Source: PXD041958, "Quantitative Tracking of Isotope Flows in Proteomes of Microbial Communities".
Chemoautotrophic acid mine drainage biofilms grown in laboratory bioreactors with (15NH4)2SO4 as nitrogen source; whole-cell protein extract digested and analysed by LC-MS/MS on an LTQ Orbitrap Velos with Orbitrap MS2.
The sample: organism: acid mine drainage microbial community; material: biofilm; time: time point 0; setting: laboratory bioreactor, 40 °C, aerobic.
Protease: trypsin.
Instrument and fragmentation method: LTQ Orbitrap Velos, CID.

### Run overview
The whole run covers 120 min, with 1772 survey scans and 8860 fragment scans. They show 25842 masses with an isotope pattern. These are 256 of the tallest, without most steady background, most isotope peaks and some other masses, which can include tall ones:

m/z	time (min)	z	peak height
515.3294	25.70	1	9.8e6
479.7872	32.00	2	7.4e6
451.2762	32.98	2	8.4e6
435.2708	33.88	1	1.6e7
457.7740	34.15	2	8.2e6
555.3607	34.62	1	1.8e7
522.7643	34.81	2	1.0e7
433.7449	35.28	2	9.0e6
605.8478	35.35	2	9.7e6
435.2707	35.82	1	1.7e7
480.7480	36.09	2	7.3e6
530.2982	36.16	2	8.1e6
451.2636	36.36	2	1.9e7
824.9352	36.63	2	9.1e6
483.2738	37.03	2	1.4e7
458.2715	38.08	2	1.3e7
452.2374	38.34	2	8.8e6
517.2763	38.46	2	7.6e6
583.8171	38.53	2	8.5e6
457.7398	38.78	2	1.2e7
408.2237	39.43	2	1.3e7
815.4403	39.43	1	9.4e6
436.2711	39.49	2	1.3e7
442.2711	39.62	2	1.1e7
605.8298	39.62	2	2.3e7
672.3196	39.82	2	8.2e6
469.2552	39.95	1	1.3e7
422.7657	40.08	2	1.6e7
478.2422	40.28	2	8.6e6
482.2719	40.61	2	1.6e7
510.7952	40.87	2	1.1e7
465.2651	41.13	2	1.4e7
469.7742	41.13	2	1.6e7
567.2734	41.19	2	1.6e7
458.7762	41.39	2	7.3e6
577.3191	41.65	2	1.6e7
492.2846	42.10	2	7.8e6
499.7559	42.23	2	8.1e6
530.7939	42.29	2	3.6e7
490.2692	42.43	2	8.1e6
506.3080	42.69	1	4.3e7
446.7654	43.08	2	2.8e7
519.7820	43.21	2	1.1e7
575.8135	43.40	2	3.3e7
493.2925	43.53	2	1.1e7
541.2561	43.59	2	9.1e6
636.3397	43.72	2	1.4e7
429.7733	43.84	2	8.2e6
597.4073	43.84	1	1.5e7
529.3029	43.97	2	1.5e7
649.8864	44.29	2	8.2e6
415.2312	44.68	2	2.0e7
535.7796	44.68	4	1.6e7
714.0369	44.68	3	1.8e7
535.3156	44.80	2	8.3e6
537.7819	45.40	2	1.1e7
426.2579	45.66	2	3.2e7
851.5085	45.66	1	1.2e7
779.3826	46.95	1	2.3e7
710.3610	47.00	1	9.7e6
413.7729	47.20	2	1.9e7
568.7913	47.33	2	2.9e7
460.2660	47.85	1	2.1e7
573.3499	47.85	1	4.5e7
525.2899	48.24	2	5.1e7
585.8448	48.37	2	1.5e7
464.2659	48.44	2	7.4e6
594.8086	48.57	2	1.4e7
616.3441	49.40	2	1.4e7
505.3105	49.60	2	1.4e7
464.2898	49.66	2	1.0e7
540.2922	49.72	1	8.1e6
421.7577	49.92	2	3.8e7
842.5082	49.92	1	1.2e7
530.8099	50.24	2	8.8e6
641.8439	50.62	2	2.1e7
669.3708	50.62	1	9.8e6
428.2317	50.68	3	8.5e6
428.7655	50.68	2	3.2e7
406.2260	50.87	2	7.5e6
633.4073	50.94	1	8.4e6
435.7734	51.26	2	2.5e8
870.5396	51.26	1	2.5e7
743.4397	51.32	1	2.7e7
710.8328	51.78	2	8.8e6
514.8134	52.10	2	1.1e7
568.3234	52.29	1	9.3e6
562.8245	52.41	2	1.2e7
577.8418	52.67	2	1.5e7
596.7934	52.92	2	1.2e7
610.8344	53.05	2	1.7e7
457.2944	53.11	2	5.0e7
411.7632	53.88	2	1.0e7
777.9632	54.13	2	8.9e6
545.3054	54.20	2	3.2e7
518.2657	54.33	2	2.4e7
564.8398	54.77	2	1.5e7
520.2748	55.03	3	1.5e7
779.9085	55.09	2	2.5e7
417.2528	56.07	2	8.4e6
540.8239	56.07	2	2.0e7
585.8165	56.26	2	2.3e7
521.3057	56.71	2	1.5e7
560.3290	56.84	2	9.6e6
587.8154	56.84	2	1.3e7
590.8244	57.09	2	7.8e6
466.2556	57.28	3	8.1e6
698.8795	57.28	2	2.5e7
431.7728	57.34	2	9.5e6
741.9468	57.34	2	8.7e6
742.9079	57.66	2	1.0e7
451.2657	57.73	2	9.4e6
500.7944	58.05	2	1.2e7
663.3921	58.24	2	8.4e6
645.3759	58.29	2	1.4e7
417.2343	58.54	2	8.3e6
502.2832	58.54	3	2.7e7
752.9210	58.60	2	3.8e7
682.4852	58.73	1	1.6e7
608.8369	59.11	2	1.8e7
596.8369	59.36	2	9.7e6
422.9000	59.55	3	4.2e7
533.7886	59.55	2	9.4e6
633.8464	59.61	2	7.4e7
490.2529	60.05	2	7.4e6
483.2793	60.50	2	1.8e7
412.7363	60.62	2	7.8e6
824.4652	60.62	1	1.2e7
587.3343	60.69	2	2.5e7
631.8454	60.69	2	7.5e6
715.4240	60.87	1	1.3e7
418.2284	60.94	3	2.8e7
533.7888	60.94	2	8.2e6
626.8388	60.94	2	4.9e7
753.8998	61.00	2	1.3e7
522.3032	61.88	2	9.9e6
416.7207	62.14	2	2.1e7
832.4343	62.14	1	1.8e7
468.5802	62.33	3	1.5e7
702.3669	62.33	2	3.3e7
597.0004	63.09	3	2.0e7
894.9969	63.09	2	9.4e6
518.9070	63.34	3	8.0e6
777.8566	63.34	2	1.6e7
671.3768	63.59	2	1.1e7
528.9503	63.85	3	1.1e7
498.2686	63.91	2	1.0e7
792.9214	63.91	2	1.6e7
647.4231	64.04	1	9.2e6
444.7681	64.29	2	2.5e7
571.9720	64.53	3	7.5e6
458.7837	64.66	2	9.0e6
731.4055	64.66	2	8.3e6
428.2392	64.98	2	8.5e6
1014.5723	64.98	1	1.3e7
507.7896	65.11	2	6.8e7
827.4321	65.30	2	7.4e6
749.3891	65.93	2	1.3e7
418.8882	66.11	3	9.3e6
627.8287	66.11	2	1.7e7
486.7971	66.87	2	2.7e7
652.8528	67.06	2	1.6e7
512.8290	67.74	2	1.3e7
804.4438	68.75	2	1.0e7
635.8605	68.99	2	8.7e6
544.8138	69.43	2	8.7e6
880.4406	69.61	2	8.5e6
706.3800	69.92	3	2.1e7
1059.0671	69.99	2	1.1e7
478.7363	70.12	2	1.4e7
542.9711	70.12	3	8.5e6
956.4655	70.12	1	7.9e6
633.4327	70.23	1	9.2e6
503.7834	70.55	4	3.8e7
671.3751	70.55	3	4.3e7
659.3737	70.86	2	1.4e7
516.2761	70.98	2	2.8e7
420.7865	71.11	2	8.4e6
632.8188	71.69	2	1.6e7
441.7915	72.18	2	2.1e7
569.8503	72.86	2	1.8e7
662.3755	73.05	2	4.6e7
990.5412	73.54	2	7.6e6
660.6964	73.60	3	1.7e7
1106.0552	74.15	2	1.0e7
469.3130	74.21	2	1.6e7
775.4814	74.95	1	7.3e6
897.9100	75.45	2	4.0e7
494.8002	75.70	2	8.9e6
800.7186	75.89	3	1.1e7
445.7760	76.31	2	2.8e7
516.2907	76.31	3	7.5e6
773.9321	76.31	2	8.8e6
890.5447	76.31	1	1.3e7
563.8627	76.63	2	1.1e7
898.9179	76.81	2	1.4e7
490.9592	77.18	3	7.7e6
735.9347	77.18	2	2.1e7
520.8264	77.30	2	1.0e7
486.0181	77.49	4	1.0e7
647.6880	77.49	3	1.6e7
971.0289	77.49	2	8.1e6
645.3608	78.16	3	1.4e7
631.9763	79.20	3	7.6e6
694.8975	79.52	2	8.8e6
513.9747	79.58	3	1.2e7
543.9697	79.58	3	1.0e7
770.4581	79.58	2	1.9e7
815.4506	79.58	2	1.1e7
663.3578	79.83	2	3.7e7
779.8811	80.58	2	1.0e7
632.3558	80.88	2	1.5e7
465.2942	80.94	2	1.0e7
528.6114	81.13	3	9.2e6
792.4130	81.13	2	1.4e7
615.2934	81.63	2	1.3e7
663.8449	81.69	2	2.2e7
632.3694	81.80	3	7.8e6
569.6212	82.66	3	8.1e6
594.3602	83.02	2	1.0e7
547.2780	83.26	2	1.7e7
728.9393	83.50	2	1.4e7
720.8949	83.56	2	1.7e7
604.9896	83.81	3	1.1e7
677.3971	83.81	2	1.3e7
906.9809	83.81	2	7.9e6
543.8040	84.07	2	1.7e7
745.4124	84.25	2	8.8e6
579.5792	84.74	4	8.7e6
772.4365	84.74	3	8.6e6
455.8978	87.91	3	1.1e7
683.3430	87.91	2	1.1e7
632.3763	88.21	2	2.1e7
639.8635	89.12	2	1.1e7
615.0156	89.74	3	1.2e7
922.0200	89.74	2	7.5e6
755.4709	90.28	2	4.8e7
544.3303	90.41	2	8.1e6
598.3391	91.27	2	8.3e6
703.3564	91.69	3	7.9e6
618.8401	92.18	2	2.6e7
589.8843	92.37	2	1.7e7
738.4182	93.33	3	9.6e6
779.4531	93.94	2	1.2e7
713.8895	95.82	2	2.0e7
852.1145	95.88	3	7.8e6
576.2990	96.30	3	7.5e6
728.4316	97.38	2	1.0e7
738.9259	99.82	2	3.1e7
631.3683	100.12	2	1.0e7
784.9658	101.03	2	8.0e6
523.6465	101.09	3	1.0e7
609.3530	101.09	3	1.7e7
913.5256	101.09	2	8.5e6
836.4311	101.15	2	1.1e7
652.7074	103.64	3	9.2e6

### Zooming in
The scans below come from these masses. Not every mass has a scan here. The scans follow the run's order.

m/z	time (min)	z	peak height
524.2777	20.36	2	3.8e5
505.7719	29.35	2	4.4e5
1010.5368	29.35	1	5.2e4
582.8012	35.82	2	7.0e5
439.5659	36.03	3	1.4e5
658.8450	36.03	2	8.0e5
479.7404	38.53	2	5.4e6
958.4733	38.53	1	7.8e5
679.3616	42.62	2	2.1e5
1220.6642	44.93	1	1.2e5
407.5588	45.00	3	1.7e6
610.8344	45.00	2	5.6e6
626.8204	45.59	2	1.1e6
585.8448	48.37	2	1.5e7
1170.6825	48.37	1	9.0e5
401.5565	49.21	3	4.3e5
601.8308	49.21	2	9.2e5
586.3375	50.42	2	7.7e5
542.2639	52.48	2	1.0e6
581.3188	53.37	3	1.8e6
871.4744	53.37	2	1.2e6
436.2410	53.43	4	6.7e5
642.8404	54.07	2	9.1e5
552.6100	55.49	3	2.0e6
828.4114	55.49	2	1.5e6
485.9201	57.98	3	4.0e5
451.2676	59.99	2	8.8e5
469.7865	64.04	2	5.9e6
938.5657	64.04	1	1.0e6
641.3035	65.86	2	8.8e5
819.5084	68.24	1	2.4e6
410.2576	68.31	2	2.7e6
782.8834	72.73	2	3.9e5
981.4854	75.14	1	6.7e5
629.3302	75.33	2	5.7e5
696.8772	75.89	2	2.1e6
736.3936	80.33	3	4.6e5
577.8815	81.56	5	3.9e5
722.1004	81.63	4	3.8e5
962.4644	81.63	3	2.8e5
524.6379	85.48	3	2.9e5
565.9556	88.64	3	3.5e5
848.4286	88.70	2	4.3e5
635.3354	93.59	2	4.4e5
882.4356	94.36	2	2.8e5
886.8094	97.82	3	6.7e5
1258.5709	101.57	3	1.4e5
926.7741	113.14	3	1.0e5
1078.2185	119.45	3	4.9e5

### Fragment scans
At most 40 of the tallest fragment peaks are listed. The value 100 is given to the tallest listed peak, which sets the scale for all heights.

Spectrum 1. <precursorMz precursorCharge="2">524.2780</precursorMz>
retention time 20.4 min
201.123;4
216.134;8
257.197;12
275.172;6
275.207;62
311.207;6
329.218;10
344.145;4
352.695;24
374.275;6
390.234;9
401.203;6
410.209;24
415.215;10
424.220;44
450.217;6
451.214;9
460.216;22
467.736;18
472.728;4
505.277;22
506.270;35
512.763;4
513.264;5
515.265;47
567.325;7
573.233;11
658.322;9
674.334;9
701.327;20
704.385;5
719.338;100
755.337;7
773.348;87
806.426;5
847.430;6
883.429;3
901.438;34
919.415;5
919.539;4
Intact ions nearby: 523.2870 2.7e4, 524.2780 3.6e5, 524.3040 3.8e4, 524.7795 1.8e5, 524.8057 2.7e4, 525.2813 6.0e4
Matched peaks:
- y2, 275.207
- y3, 390.234
- y6, 719.338
- y7, 847.430
- y7++, 424.220
- y8++, 467.736
- b2, 201.123
- b3, 329.218
- b6, 658.322
- b7, 773.348
- b8, 901.438
- y2-H2O, 257.197
- y6-H2O, 701.327
- y7-H2O++, 415.215
- b3-H2O, 311.207
- b7-H2O, 755.337
- b8-H2O, 883.429
- internal-SK, 216.134
- internal-PCQ[Deamidated]DK, 573.233
Proposed peptides:
1. LSKPCQ[Deamidated]DKK, probability 95%

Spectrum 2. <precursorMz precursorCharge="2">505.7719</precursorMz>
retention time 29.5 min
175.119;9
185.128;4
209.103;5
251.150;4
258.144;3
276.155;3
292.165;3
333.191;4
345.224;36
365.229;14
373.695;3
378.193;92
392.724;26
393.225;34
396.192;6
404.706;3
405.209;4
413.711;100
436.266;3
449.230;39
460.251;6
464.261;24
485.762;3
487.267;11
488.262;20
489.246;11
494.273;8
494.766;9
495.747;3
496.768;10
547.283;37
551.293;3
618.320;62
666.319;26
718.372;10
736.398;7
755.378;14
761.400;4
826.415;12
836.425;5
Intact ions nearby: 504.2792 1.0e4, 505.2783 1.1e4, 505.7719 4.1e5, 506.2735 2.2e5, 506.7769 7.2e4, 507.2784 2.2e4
Matched peaks:
- y1, 175.119
- y3, 345.224
- y4, 460.251
- y5, 547.283
- y6, 618.320
- y7, 755.378
- y7++, 378.193
- y8, 826.415
- y8++, 413.711
- y9++, 449.230
- b2, 185.128
- b4, 393.225
- b5, 464.261
- b6, 551.293
- b7, 666.319
- b9, 836.425
- y8-H2O++, 404.706
- a4, 365.229
- a5, 436.266
- precursor-H2O++, 496.768
- internal-AH, 209.103
Proposed peptides:
1. IAAHASDVAR, probability 99%

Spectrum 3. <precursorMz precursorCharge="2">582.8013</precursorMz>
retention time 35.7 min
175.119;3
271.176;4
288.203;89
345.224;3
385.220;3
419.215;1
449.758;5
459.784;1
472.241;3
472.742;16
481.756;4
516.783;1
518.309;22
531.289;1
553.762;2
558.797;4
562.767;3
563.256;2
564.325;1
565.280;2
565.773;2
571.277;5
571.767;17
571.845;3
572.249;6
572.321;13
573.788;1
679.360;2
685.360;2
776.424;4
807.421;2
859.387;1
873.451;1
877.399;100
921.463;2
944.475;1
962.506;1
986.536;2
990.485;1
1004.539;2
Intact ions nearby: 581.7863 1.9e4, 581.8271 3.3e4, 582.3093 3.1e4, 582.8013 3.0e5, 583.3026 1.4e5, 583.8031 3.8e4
Matched peaks:
- y1, 175.119
- y2, 288.203
- y9, 921.463
- b5, 531.289
- b9, 877.399
- b10, 990.485
- y2-NH3, 271.176
- y3-H2O, 385.220
- b9-H2O, 859.387
Proposed peptides:
1. SRSSLSSGDIR, probability 70%

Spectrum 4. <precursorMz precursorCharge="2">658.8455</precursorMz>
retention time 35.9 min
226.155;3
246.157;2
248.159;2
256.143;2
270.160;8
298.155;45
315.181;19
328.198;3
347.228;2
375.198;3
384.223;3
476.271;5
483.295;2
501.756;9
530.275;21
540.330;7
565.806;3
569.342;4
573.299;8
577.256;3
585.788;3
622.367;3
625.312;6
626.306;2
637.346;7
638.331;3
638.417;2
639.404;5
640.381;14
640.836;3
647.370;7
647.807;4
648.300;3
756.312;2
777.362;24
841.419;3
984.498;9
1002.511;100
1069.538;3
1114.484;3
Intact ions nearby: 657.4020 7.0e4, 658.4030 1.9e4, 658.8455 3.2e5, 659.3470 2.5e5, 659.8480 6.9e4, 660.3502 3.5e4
Matched peaks:
- y2, 248.159
- y3, 347.228
- y4, 476.271
- y7, 777.362
- y9, 1002.511
- y9++, 501.756
- y10++, 565.806
- b2, 315.181
- b4, 540.330
- b7, 841.419
- b9, 1069.538
- b10++, 585.788
- y9-H2O, 984.498
- b2-NH3, 298.155
- b5-H2O, 637.346
- b5-NH3, 638.331
- internal-KP, 226.155
Proposed peptides:
1. WKPKN[Deamidated]GEEVTK, probability 98%

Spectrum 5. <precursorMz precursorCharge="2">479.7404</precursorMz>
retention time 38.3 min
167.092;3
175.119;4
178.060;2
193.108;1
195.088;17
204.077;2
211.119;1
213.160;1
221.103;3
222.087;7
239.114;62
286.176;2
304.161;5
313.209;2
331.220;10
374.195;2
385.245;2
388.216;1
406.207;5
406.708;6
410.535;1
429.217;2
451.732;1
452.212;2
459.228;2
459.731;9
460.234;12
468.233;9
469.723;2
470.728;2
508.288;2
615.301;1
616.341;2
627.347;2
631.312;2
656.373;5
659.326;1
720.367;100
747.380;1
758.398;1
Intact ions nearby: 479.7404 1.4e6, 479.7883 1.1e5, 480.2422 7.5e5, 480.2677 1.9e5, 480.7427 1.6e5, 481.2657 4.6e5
Matched peaks:
- y1, 175.119
- y4, 508.288
- y6, 720.367
- y7++, 429.217
- b2, 239.114
- b2-H2O, 221.103
- a2, 211.119
- internal-PDFV, 459.228
Proposed peptides:
1. THPDFVSR, probability 95%

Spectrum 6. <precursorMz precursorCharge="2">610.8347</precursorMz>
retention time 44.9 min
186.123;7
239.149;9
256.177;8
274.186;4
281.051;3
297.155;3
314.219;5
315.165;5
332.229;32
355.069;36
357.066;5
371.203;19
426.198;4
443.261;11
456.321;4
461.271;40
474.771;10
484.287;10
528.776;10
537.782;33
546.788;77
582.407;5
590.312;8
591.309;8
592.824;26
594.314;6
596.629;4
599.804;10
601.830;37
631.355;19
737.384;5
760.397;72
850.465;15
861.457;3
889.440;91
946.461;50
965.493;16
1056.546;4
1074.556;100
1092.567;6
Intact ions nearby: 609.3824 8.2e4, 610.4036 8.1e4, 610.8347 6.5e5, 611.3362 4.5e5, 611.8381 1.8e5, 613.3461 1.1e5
Matched peaks:
- y3, 332.229
- y4, 461.271
- y5, 590.312
- y6, 737.384
- y7, 850.465
- y8, 965.493
- b2, 256.177
- b3, 371.203
- b4, 484.287
- b5, 631.355
- b6, 760.397
- b7, 889.440
- b8, 946.461
- b9, 1074.556
- b9++, 537.782
- y3-H2O, 314.219
- y4-H2O, 443.261
- b2-NH3, 239.149
- b9-H2O, 1056.546
- b9-H2O++, 528.776
- precursor-H2O++, 601.830
- internal-GK, 186.123
- internal-Q[Deamidated]GK, 315.165
Proposed peptides:
1. VRDLFEQ[Deamidated]GKK, probability 99%

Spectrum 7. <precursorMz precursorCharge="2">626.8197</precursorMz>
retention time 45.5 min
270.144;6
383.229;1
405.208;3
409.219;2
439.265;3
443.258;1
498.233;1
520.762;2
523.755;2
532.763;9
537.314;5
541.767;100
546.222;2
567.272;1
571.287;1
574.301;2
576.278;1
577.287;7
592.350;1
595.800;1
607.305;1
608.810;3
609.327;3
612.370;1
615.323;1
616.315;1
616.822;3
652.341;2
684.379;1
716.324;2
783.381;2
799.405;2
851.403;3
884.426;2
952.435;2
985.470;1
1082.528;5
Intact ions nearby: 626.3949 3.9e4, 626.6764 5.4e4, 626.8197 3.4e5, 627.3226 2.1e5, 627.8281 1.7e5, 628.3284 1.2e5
Matched peaks:
- y3, 409.219
- y4, 537.314
- y5, 652.341
- y6, 783.381
- y7, 884.426
- y8, 985.470
- y9, 1082.528
- y9++, 541.767
- y10++, 577.287
- b7, 716.324
- y9-H2O++, 532.763
- internal-APT, 270.144
- internal-PTTMD, 546.222
Proposed peptides:
1. VAPTTMDKFSR, probability 99%

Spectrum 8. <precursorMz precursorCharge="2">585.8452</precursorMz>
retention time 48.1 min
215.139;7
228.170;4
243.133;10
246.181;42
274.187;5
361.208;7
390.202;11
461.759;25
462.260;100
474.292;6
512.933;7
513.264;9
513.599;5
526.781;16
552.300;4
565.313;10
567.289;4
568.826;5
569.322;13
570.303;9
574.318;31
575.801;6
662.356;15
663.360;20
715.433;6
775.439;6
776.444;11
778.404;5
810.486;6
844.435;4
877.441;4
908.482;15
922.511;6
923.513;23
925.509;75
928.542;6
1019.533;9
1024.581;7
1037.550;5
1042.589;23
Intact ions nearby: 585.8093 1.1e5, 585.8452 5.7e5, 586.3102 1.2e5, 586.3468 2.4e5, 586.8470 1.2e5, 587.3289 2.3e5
Matched peaks:
- y2, 246.181
- y3, 361.208
- y4, 474.292
- y6, 715.433
- y8, 928.542
- y9, 1042.589
- b7, 810.486
- b8, 925.509
- b9, 1024.581
- y2-H2O, 228.170
- b5-NH3, 567.289
- b8-NH3, 908.482
Proposed peptides:
1. KNNVQIIDVK, probability 99%

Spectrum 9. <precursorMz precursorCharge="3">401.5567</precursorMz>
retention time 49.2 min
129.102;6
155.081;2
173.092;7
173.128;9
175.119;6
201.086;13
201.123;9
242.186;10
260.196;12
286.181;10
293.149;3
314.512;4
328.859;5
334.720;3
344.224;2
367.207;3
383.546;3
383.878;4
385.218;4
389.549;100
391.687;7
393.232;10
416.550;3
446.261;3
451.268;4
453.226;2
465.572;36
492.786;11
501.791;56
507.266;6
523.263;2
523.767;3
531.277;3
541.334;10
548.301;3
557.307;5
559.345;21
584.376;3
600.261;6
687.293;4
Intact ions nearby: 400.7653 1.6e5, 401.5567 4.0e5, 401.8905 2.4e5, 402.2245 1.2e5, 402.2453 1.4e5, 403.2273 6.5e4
Matched peaks:
- y1, 175.119
- y5++, 286.181
- y8++, 451.268
- y9++, 501.791
- b2, 201.086
- y9-H2O++, 492.786
- y10-H2O++, 557.307
- a2, 173.092
Proposed peptides:
1. AETMKAPSLVR, probability 90%

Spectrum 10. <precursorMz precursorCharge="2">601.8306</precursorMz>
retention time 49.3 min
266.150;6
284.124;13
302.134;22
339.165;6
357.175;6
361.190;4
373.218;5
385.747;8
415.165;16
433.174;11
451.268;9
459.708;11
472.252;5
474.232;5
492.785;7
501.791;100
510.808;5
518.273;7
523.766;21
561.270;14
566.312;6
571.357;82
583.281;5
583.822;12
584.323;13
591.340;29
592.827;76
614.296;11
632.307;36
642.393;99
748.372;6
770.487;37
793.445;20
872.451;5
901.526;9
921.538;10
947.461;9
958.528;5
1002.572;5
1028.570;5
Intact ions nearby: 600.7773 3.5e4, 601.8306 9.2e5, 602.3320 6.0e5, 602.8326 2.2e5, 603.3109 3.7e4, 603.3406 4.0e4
Matched peaks:
- y5, 571.357
- y6, 642.393
- y7, 770.487
- y7++, 385.747
- y8, 901.526
- y8++, 451.268
- y9, 1002.572
- y9++, 501.791
- y10++, 566.312
- b3, 302.134
- b4, 433.174
- b5, 561.270
- b6, 632.307
- y9-H2O++, 492.785
- b3-H2O, 284.124
- b4-H2O, 415.165
- b6-H2O, 614.296
- precursor-H2O++, 592.827
- internal-TMK, 361.190
Proposed peptides:
1. AETMKAPSLVR, probability 99%

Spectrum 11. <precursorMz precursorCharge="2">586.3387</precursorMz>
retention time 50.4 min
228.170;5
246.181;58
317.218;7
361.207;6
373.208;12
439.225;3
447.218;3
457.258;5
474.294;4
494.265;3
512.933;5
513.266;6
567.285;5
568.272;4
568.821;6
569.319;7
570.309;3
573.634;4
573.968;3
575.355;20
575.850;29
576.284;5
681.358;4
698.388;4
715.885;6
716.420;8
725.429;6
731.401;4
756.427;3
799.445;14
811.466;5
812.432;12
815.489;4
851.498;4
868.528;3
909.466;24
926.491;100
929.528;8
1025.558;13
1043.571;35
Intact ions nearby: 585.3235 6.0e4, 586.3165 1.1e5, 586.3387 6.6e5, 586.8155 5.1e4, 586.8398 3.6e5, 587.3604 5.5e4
Compared with scan 8, the neutral mass is about 0.99 Da heavier. Recurring here: scan 8's y2, y3 and y4. Shifted by that mass: scan 8's b7 to 811.466, b8 to 926.491, b9 to 1025.558, y6 to 716.420, y8 to 929.528.
Matched peaks:
- y2, 246.181
- y3, 361.207
- y4, 474.294
- y6, 716.420
- y7, 815.489
- y8, 929.528
- y9, 1043.571
- b6, 698.388
- b7, 811.466
- b8, 926.491
- b9, 1025.558
- y2-H2O, 228.170
- b4-NH3, 439.225
- b5-H2O, 567.285
- b5-NH3, 568.272
- b6-NH3, 681.358
- b8-NH3, 909.466
Proposed peptides:
1. KNNVQ[Deamidated]IIDVK, probability 98%

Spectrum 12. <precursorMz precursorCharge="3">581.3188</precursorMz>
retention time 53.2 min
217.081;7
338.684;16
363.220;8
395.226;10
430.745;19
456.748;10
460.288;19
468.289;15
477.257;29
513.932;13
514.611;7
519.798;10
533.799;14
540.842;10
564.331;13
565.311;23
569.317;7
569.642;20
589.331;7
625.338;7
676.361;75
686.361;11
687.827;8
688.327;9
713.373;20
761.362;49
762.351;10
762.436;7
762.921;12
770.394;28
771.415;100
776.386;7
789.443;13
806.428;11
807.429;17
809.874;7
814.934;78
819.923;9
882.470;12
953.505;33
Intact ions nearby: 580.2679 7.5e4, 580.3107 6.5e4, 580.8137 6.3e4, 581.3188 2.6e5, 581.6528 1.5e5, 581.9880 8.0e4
Matched peaks:
- y4, 460.288
- y5, 589.331
- y6, 676.361
- y6++, 338.684
- y7, 789.443
- y7++, 395.226
- y8++, 430.745
- y12++, 686.361
- y14++, 771.415
- y14+++, 514.611
- y15++, 814.934
- b8, 882.470
- b9, 953.505
- b9++, 477.257
- b10++, 533.799
- y15-NH3++, 806.428
- internal-SE, 217.081
Proposed peptides:
1. LSGIRPEEALSEANKK, probability 99%

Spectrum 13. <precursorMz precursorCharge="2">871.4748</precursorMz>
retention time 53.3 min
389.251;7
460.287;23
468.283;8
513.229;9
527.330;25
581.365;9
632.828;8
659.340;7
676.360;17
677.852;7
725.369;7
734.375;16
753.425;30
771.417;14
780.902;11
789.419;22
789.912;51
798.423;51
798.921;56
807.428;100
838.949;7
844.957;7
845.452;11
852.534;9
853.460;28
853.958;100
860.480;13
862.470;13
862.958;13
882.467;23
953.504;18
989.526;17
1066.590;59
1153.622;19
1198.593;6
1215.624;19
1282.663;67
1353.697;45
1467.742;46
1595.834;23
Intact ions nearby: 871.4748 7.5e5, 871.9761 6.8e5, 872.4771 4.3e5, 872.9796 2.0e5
Same neutral mass as scan 12, at another charge and at about the same time. Shared peaks include scan 12's b8, b9, y4, y6 and y14++.
Matched peaks:
- y3, 389.251
- y4, 460.287
- y6, 676.360
- y8, 860.480
- y9, 989.526
- y11, 1215.624
- y14++, 771.417
- b5, 527.330
- b7, 753.425
- b8, 882.467
- b9, 953.504
- b10, 1066.590
- b11, 1153.622
- b12, 1282.663
- b13, 1353.697
- b14, 1467.742
- b14++, 734.375
- b15, 1595.834
- b15++, 798.423
- y6-NH3, 659.340
- y11-NH3, 1198.593
- y12-NH3++, 677.852
- b12-H2O++, 632.828
- b14-H2O++, 725.369
- b15-H2O++, 789.419
- b15-NH3++, 789.912
- precursor-H2O++, 862.470
- precursor-NH3++, 862.958
- b15++ iso1, 798.921
Proposed peptides:
1. LSGIRPEEALSEANKK, probability 99%

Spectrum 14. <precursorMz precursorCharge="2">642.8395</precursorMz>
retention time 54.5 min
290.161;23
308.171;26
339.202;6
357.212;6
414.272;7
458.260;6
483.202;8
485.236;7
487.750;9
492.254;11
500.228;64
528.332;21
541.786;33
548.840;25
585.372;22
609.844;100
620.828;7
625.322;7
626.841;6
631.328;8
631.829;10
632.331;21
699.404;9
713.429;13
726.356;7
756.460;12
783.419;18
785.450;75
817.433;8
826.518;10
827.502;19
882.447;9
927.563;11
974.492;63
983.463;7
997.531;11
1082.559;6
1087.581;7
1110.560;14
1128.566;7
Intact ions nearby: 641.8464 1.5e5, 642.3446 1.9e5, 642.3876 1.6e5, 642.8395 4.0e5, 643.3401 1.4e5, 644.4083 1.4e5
Matched peaks:
- y7, 785.450
- y9, 997.531
- y10, 1128.566
- b4, 500.228
- b7, 783.419
- b10, 1110.560
- y4-NH3, 485.236
- b4-NH3, 483.202
- a10, 1082.559
Proposed peptides:
1. RMPDAVLPTQ[Deamidated]R, probability 95%

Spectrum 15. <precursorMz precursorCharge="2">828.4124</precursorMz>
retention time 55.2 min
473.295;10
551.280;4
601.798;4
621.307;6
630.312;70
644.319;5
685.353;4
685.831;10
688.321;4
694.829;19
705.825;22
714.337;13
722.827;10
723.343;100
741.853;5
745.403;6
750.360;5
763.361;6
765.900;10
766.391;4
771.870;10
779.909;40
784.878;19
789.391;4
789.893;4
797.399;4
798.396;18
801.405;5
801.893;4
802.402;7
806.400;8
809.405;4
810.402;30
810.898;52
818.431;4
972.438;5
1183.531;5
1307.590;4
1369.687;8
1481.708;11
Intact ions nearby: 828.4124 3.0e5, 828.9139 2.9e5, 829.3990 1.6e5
Matched peaks:
- y4, 473.295
- y7, 818.431
- y10++, 551.280
- y11++, 601.798
- y12++, 630.312
- y13++, 694.829
- y14++, 723.343
- y15++, 771.870
- b12, 1183.531
- b15, 1481.708
- y6-NH3, 688.321
- y7-NH3, 801.405
- y12-H2O++, 621.307
- y13-H2O++, 685.831
- y14-H2O++, 714.337
- y15-NH3++, 763.361
- b14-H2O, 1307.590
Proposed peptides:
1. LPGEGTGPEICEAARR, probability 99%

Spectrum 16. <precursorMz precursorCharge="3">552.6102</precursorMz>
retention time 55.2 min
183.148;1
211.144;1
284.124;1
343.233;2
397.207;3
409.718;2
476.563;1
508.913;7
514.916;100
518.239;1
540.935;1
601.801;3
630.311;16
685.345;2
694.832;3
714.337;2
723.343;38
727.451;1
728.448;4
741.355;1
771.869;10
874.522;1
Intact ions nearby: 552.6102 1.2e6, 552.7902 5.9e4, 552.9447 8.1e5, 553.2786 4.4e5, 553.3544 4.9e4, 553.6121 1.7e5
The same neutral mass as scan 15, in a different charge state and at about the same time. The peaks in common include scan 15's y11++, y12++, y13++, y14++ and y15++.
Matched peaks:
- y7++, 409.718
- y11++, 601.801
- y12++, 630.311
- y13++, 694.832
- y14++, 723.343
- y15++, 771.869
- y15+++, 514.916
- b2, 211.144
- b4, 397.207
- b15++, 741.355
- y14-H2O++, 714.337
- a2, 183.148
- internal-PGE, 284.124
Proposed peptides:
1. LPGEGTGPEICEAARR, probability 90%

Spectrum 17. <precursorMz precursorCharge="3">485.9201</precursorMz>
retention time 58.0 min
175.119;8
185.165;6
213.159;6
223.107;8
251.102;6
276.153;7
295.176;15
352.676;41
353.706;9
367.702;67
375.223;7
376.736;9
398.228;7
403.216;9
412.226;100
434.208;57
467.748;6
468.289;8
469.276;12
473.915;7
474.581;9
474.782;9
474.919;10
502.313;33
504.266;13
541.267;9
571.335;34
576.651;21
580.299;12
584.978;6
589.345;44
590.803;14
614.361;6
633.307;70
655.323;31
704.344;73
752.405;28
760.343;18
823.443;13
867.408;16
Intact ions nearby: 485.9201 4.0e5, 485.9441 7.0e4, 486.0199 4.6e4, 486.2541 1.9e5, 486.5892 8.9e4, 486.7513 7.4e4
Matched peaks: nothing assigned
Proposed peptides: no reliable match

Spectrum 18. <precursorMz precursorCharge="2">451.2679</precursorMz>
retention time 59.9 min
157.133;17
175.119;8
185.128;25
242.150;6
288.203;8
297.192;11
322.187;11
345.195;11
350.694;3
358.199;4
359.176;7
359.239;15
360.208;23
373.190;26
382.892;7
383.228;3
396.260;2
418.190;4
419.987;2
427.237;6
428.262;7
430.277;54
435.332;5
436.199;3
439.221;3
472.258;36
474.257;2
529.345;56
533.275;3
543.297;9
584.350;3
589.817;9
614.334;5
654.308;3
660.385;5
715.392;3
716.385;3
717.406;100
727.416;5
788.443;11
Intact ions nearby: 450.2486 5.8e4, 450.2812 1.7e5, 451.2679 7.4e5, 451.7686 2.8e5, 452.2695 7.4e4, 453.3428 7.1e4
Matched peaks:
- y1, 175.119
- y2, 288.203
- y3, 359.239
- y4, 430.277
- y5, 529.345
- y6, 660.385
- y7, 717.406
- y8, 788.443
- b2, 185.128
- b3, 242.150
- b4, 373.190
- b5, 472.258
- b6, 543.297
- b7, 614.334
- b8, 727.416
- y6-NH3++, 322.187
- y7-NH3++, 350.694
- a2, 157.133
- a4, 345.195
- internal-AGMV, 359.176
Proposed peptides:
1. IAGMVAALR, probability 99%

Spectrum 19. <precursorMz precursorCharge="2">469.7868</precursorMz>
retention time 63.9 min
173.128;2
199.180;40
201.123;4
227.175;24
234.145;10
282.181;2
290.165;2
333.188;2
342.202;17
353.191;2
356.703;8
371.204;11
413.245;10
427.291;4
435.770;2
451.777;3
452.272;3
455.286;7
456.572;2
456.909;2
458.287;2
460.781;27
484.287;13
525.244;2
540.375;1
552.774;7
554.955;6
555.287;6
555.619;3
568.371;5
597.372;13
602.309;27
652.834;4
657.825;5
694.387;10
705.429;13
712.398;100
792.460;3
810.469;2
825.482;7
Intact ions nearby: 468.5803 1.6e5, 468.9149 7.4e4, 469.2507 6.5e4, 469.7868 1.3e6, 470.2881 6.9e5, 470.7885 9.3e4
Matched peaks:
- y2, 234.145
- y3, 371.204
- y4, 484.287
- y5, 597.372
- y6, 712.398
- y6++, 356.703
- y7, 825.482
- y7++, 413.245
- b2, 227.175
- b3, 342.202
- b4, 455.286
- b5, 568.371
- b6, 705.429
- b7, 792.460
- y3-H2O, 353.191
- y6-H2O, 694.387
- a2, 199.180
- a4, 427.291
- a5, 540.375
- precursor-H2O++, 460.781
Proposed peptides:
1. LLDLLHSK, probability 99%

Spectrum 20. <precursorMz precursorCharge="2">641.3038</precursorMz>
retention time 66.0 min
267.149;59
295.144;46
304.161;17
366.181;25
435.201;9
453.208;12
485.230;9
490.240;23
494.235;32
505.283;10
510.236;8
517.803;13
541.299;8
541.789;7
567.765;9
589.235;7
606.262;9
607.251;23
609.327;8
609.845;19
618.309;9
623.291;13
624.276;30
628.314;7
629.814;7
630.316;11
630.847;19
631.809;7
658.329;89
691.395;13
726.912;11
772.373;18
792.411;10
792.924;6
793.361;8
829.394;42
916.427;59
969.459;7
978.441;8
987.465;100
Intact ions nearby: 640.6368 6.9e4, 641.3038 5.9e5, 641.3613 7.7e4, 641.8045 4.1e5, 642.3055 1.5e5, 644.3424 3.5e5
Matched peaks:
- y2, 304.161
- y3, 490.240
- y5, 658.329
- y6, 772.373
- y7, 829.394
- y8, 916.427
- y9, 987.465
- y9++, 494.235
- y10++, 567.765
- b2, 295.144
- b3, 366.181
- b4, 453.208
- b5, 510.236
- b6, 624.276
- b9, 978.441
- y9-H2O, 969.459
- y9-H2O++, 485.230
- b4-H2O, 435.201
- b6-H2O, 606.262
- b6-NH3, 607.251
- a2, 267.149
Proposed peptides:
1. FFASGNPAWER, probability 99%

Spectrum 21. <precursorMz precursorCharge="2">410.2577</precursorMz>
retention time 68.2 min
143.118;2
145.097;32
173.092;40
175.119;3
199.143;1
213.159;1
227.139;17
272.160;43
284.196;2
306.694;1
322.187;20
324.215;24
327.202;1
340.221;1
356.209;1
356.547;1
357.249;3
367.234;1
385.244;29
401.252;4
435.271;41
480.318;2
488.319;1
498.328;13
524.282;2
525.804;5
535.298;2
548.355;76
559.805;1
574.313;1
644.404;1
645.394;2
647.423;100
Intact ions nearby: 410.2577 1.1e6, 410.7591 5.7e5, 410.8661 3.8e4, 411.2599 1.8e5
Matched peaks:
- y1, 175.119
- y2, 322.187
- y3, 435.271
- y4, 548.355
- y5, 647.423
- y5++, 324.215
- b2, 173.092
- b3, 272.160
- b4, 385.244
- b5, 498.328
- b6, 645.394
- b4-H2O, 367.234
- b5-H2O, 480.318
- a2, 145.097
- a4, 357.249
- precursor-H2O++, 401.252
- internal-VL, 213.159
- internal-AVL, 284.196
Proposed peptides:
1. TAVLIFR, probability 99%

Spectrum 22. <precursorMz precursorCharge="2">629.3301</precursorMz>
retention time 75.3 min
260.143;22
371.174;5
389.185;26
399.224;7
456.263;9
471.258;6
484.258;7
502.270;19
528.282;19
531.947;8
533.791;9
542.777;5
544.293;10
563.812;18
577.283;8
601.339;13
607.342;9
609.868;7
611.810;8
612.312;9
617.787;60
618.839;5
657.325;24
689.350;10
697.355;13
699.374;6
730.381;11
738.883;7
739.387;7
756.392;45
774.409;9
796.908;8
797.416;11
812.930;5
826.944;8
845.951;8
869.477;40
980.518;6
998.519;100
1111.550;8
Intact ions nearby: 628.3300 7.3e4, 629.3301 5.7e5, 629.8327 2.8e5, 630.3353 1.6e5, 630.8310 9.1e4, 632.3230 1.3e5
Matched peaks:
- y4, 528.282
- y5, 657.325
- y6, 756.392
- y7, 869.477
- y8, 998.519
- y9++, 563.812
- b2, 260.143
- b3, 389.185
- b4, 502.270
- b5, 601.339
- b6, 730.381
- b9, 1111.550
- y8-H2O, 980.518
- b3-H2O, 371.174
- b4-H2O, 484.258
Proposed peptides:
1. MKEIVESFFK, probability 99%

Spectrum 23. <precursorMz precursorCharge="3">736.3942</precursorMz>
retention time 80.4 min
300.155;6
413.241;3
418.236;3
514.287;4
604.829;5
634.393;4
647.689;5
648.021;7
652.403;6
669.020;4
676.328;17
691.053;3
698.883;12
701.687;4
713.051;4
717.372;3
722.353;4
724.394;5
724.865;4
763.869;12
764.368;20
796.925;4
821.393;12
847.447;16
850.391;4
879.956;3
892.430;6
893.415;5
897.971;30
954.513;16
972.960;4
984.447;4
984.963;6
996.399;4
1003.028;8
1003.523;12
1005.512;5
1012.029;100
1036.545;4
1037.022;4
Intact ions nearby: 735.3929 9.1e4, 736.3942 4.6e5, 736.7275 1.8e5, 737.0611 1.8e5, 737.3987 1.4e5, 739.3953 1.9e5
Matched peaks:
- y13++, 796.925
- y14++, 847.447
- y15++, 897.971
- y16++, 954.513
- y17++, 1012.029
- b3, 300.155
- b4, 413.241
- b5, 514.287
- y17-H2O++, 1003.028
- y17-NH3++, 1003.523
Proposed peptides:
1. AIDLTTNEILWGSQYQVKK, probability 90%

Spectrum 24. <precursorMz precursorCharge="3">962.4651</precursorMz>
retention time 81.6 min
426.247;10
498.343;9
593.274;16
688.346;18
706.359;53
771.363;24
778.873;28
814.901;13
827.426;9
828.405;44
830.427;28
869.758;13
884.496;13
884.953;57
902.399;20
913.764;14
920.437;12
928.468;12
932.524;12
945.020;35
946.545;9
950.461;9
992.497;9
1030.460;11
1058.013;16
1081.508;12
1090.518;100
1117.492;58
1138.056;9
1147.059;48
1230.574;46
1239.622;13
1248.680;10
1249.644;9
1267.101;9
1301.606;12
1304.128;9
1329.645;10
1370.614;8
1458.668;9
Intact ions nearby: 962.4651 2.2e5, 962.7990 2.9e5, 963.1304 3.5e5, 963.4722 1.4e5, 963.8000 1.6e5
Matched peaks:
- y4, 426.247
- y7, 771.363
- y8, 902.399
- y9, 1030.460
- y10, 1117.492
- y11, 1230.574
- y12, 1329.645
- y15++, 814.901
- y20++, 1090.518
- y21++, 1147.059
- y23++, 1239.622
- y24++, 1304.128
- y24+++, 869.758
- b5, 593.274
- b6, 706.359
- b14++, 778.873
- b15++, 828.405
- b16++, 884.953
- b17++, 928.468
- b18++, 992.497
- b19++, 1058.013
- b24++, 1301.606
- y20-H2O++, 1081.508
- y21-H2O++, 1138.056
- b6-H2O, 688.346
Proposed peptides:
1. FMEGKLPETSHGLEVISQMTEDAAHK, probability 99%

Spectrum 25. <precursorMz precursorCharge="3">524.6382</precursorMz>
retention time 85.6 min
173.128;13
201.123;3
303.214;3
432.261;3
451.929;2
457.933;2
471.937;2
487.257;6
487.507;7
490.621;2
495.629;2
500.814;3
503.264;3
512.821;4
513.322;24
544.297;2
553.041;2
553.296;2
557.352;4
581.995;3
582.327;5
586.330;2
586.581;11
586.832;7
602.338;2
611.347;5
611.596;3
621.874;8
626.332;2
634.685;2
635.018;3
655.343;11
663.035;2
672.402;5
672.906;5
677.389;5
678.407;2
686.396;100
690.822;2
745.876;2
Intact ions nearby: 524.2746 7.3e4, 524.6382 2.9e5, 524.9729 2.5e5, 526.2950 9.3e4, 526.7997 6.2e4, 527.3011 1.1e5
Matched peaks:
- y2, 303.214
- y3, 432.261
- y8++, 500.814
- y9++, 557.352
- y10++, 621.874
- y11++, 686.396
- y11+++, 457.933
- y12+++, 495.629
- b2, 201.123
- y11-H2O++, 677.389
- a2, 173.128
Proposed peptides:
1. SIEELVVKELEKR, probability 99%

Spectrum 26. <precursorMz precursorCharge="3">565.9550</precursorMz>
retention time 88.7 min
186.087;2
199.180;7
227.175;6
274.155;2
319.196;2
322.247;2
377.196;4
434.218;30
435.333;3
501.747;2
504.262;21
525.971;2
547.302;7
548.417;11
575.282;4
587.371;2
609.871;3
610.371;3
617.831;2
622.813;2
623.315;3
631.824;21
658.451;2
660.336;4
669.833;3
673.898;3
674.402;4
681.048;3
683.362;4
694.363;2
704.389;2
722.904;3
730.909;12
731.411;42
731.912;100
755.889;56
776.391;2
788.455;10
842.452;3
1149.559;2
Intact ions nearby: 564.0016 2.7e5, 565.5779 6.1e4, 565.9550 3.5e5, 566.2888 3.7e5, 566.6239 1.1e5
Matched peaks:
- y3, 377.196
- y4, 434.218
- y5, 547.302
- y5++, 274.155
- y13++, 755.889
- y13+++, 504.262
- b2, 186.087
- b9++, 501.747
- b10, 1149.559
- b10++, 575.282
- b11++, 631.824
- b12++, 660.336
- b11-H2O++, 622.813
- b11-NH3++, 623.315
Proposed peptides:
1. NAPFKTVDEFIGAMR, probability 90%

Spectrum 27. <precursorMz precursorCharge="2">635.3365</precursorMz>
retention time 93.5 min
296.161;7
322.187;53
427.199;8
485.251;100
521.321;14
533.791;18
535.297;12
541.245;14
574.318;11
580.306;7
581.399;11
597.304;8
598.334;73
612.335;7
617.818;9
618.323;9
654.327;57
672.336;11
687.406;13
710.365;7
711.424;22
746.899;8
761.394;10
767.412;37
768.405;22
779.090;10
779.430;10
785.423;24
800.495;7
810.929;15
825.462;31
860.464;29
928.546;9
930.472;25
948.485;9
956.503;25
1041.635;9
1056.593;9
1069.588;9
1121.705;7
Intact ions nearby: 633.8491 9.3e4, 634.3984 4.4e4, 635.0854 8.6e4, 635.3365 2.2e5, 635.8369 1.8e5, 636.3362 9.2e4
Matched peaks:
- y2, 322.187
- y3, 485.251
- y4, 598.334
- y5, 711.424
- y6, 825.462
- y7, 956.503
- y8, 1069.588
- y8++, 535.297
- b6, 672.336
- b7, 785.423
- b8, 948.485
- b3-H2O, 296.161
- b4-H2O, 427.199
- b5-H2O, 541.245
- b6-H2O, 654.327
- b7-H2O, 767.412
- b8-H2O, 930.472
Proposed peptides:
1. EAIMNILYFR, probability 99%

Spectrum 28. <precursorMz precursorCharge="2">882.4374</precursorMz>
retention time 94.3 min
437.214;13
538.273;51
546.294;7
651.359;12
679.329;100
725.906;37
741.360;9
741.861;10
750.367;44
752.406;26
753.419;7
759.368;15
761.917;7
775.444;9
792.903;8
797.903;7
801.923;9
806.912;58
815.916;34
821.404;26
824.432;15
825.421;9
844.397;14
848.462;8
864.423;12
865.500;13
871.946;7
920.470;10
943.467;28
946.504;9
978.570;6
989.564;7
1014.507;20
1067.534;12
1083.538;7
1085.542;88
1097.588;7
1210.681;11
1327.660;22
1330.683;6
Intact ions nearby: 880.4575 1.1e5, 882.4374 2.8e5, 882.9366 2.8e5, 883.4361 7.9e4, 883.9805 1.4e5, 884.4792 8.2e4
Matched peaks:
- y6, 679.329
- y7, 750.367
- y8, 821.404
- y9, 920.470
- y10, 1083.538
- y12, 1327.660
- b4, 437.214
- b7, 844.397
- b8, 943.467
- b9, 1014.507
- b10, 1085.542
- b14++, 759.368
- b15++, 815.916
- b10-H2O, 1067.534
- b15-H2O++, 806.912
- internal-PFSTI, 546.294
Proposed peptides:
1. EHGIPFYVAAPFSTID, probability 99%

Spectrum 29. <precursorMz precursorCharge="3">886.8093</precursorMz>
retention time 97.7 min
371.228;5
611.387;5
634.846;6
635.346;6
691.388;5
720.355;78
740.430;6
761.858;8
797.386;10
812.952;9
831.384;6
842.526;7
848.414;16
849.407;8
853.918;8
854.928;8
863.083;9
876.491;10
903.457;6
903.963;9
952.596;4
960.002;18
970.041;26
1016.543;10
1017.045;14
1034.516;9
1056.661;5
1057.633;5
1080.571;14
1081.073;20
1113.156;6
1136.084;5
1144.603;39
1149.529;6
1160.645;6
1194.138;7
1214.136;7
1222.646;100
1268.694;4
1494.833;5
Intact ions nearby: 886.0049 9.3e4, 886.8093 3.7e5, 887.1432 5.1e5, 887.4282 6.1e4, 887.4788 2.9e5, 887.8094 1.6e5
Matched peaks:
- y6, 720.355
- y7, 848.414
- y9, 1034.516
- y10, 1149.529
- y13++, 761.858
- y14++, 797.386
- y15++, 853.918
- y16++, 903.457
- y17++, 960.002
- y18++, 1016.543
- y19++, 1080.571
- y20++, 1144.603
- y21++, 1194.138
- y22++, 1222.646
- b4, 371.228
- b7, 740.430
- b15++, 812.952
- b18++, 970.041
- y7-NH3, 831.384
- y20-NH3++, 1136.084
- y22-NH3++, 1214.136
- y16++ iso1, 903.963
- y18++ iso1, 1017.045
- y19++ iso1, 1081.073
Proposed peptides:
1. TLGVQQIIVLANKMDSVQPPYSEK, probability 99%

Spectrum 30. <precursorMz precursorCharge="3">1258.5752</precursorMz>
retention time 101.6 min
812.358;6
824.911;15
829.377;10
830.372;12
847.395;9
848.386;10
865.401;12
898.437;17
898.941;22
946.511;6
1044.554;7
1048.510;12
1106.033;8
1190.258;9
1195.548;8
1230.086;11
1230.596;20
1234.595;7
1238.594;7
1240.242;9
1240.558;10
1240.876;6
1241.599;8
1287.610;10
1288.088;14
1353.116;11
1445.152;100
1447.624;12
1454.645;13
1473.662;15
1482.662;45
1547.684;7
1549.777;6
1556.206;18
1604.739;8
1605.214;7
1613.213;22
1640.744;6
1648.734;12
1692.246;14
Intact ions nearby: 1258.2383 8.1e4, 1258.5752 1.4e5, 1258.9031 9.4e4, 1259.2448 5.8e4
Matched peaks:
- y9, 1044.554
- y17++, 824.911
- y18++, 898.437
- y21++, 1048.510
- y22++, 1106.033
- y24++, 1230.086
- y25++, 1287.610
- y28++, 1482.662
- y29++, 1556.206
- y30++, 1613.213
- y31++, 1648.734
- y32++, 1692.246
- b9, 865.401
- y27-H2O++, 1445.152
- y28-H2O++, 1473.662
- y29-NH3++, 1547.684
- y30-NH3++, 1604.739
- b9-H2O, 847.395
- b9-NH3, 848.386
- y18++ iso1, 898.941
- y24++ iso1, 1230.596
Proposed peptides:
1. STSLSANFGWM[Oxidation]DTFDNSVFGGGYGGGVTATHWITSK picked at isotope +2, probability 50%
2. STSLSANFGW[Oxidation]MDTFDNSVFGGGYGGGVTATHWITSK picked at isotope +2, probability 40%
Positional isomers that this scan does not fully resolve.

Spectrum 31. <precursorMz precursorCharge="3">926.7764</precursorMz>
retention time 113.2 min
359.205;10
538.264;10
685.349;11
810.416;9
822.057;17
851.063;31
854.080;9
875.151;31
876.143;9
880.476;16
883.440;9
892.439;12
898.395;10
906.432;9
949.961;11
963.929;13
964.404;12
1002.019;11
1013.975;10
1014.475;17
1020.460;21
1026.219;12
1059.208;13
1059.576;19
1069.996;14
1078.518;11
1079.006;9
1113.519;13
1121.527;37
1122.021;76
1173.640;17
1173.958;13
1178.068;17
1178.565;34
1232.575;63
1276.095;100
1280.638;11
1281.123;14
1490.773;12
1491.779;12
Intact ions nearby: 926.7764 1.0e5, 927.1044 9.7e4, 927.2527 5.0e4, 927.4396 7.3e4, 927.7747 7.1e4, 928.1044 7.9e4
Matched peaks:
- y15++, 898.395
- y16++, 963.929
- y17++, 1020.460
- y18++, 1069.996
- y21++, 1232.575
- y21+++, 822.057
- y22++, 1276.095
- y22+++, 851.063
Proposed peptides:
1. NISPDLVLMDMSMPMIDGWEATRR, probability 90%

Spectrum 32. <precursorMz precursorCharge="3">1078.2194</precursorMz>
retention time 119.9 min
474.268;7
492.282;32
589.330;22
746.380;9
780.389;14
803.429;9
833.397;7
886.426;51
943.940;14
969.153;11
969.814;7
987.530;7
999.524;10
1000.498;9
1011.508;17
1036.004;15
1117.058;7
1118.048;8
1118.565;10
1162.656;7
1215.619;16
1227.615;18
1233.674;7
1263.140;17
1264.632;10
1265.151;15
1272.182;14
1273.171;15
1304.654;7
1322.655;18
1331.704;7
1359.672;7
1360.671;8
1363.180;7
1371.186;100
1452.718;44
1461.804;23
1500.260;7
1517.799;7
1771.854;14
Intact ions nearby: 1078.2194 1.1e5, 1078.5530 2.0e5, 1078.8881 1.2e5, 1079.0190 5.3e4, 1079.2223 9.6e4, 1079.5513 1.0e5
Matched peaks:
- y8, 833.397
- y12, 1359.672
- y14++, 780.389
- y16, 1771.854
- y16++, 886.426
- y17++, 943.940
- y18++, 1000.498
- y19++, 1036.004
- y22++, 1215.619
- y25++, 1371.186
- y26++, 1452.718
- y27+++, 1011.508
- b4, 492.282
- b5, 589.330
- b7, 803.429
- b10, 1162.656
- b11, 1233.674
- b13, 1461.804
- b22++, 1265.151
- b23++, 1322.655
- y23-NH3++, 1264.632
- b4-H2O, 474.268
- b24-H2O++, 1363.180
- y12 iso1, 1360.671
Proposed peptides:
1. SLKYPVDFLVALDPDSIFEHLEDVGQGTK, probability 90%

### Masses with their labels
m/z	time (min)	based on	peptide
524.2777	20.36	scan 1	LSKPCQ[Deamidated]DKK
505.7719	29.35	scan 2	IAAHASDVAR
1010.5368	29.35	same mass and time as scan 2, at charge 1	IAAHASDVAR
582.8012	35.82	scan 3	SRSSLSSGDIR (uncertain)
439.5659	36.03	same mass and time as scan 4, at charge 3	WKPKN[Deamidated]GEEVTK
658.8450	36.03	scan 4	WKPKN[Deamidated]GEEVTK
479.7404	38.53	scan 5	THPDFVSR
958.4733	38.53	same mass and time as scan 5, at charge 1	THPDFVSR
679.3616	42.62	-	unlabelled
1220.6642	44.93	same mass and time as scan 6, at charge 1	VRDLFEQ[Deamidated]GKK
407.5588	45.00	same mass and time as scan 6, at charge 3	VRDLFEQ[Deamidated]GKK
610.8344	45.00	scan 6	VRDLFEQ[Deamidated]GKK
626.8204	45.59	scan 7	VAPTTMDKFSR
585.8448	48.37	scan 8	KNNVQIIDVK
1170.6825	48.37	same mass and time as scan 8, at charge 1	KNNVQIIDVK
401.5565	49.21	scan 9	AETMKAPSLVR
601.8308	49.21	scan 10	AETMKAPSLVR
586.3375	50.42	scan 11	KNNVQ[Deamidated]IIDVK
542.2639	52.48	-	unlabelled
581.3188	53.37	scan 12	LSGIRPEEALSEANKK
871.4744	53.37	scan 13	LSGIRPEEALSEANKK
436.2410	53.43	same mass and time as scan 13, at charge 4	LSGIRPEEALSEANKK
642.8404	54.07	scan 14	RMPDAVLPTQ[Deamidated]R
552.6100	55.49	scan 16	LPGEGTGPEICEAARR
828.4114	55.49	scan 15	LPGEGTGPEICEAARR
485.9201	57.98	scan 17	unlabelled
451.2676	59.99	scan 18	IAGMVAALR
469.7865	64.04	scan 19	LLDLLHSK
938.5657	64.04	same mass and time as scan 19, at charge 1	LLDLLHSK
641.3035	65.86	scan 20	FFASGNPAWER
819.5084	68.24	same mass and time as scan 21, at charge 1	TAVLIFR
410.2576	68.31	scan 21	TAVLIFR
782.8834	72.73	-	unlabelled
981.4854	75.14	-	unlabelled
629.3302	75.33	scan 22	MKEIVESFFK
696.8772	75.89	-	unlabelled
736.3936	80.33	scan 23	AIDLTTNEILWGSQYQVKK
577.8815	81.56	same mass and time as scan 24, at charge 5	FMEGKLPETSHGLEVISQMTEDAAHK
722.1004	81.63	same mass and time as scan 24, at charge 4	FMEGKLPETSHGLEVISQMTEDAAHK
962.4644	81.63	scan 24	FMEGKLPETSHGLEVISQMTEDAAHK
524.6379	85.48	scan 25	SIEELVVKELEKR
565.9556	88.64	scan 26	NAPFKTVDEFIGAMR
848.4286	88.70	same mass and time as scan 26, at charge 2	NAPFKTVDEFIGAMR
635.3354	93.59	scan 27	EAIMNILYFR
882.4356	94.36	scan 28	EHGIPFYVAAPFSTID
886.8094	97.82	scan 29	TLGVQQIIVLANKMDSVQPPYSEK
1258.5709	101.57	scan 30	STSLSANFGWM[Oxidation]DTFDNSVFGGGYGGGVTATHWITSK picked at isotope +2 (site uncertain)
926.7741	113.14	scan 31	NISPDLVLMDMSMPMIDGWEATRR
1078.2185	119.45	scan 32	SLKYPVDFLVALDPDSIFEHLEDVGQGTK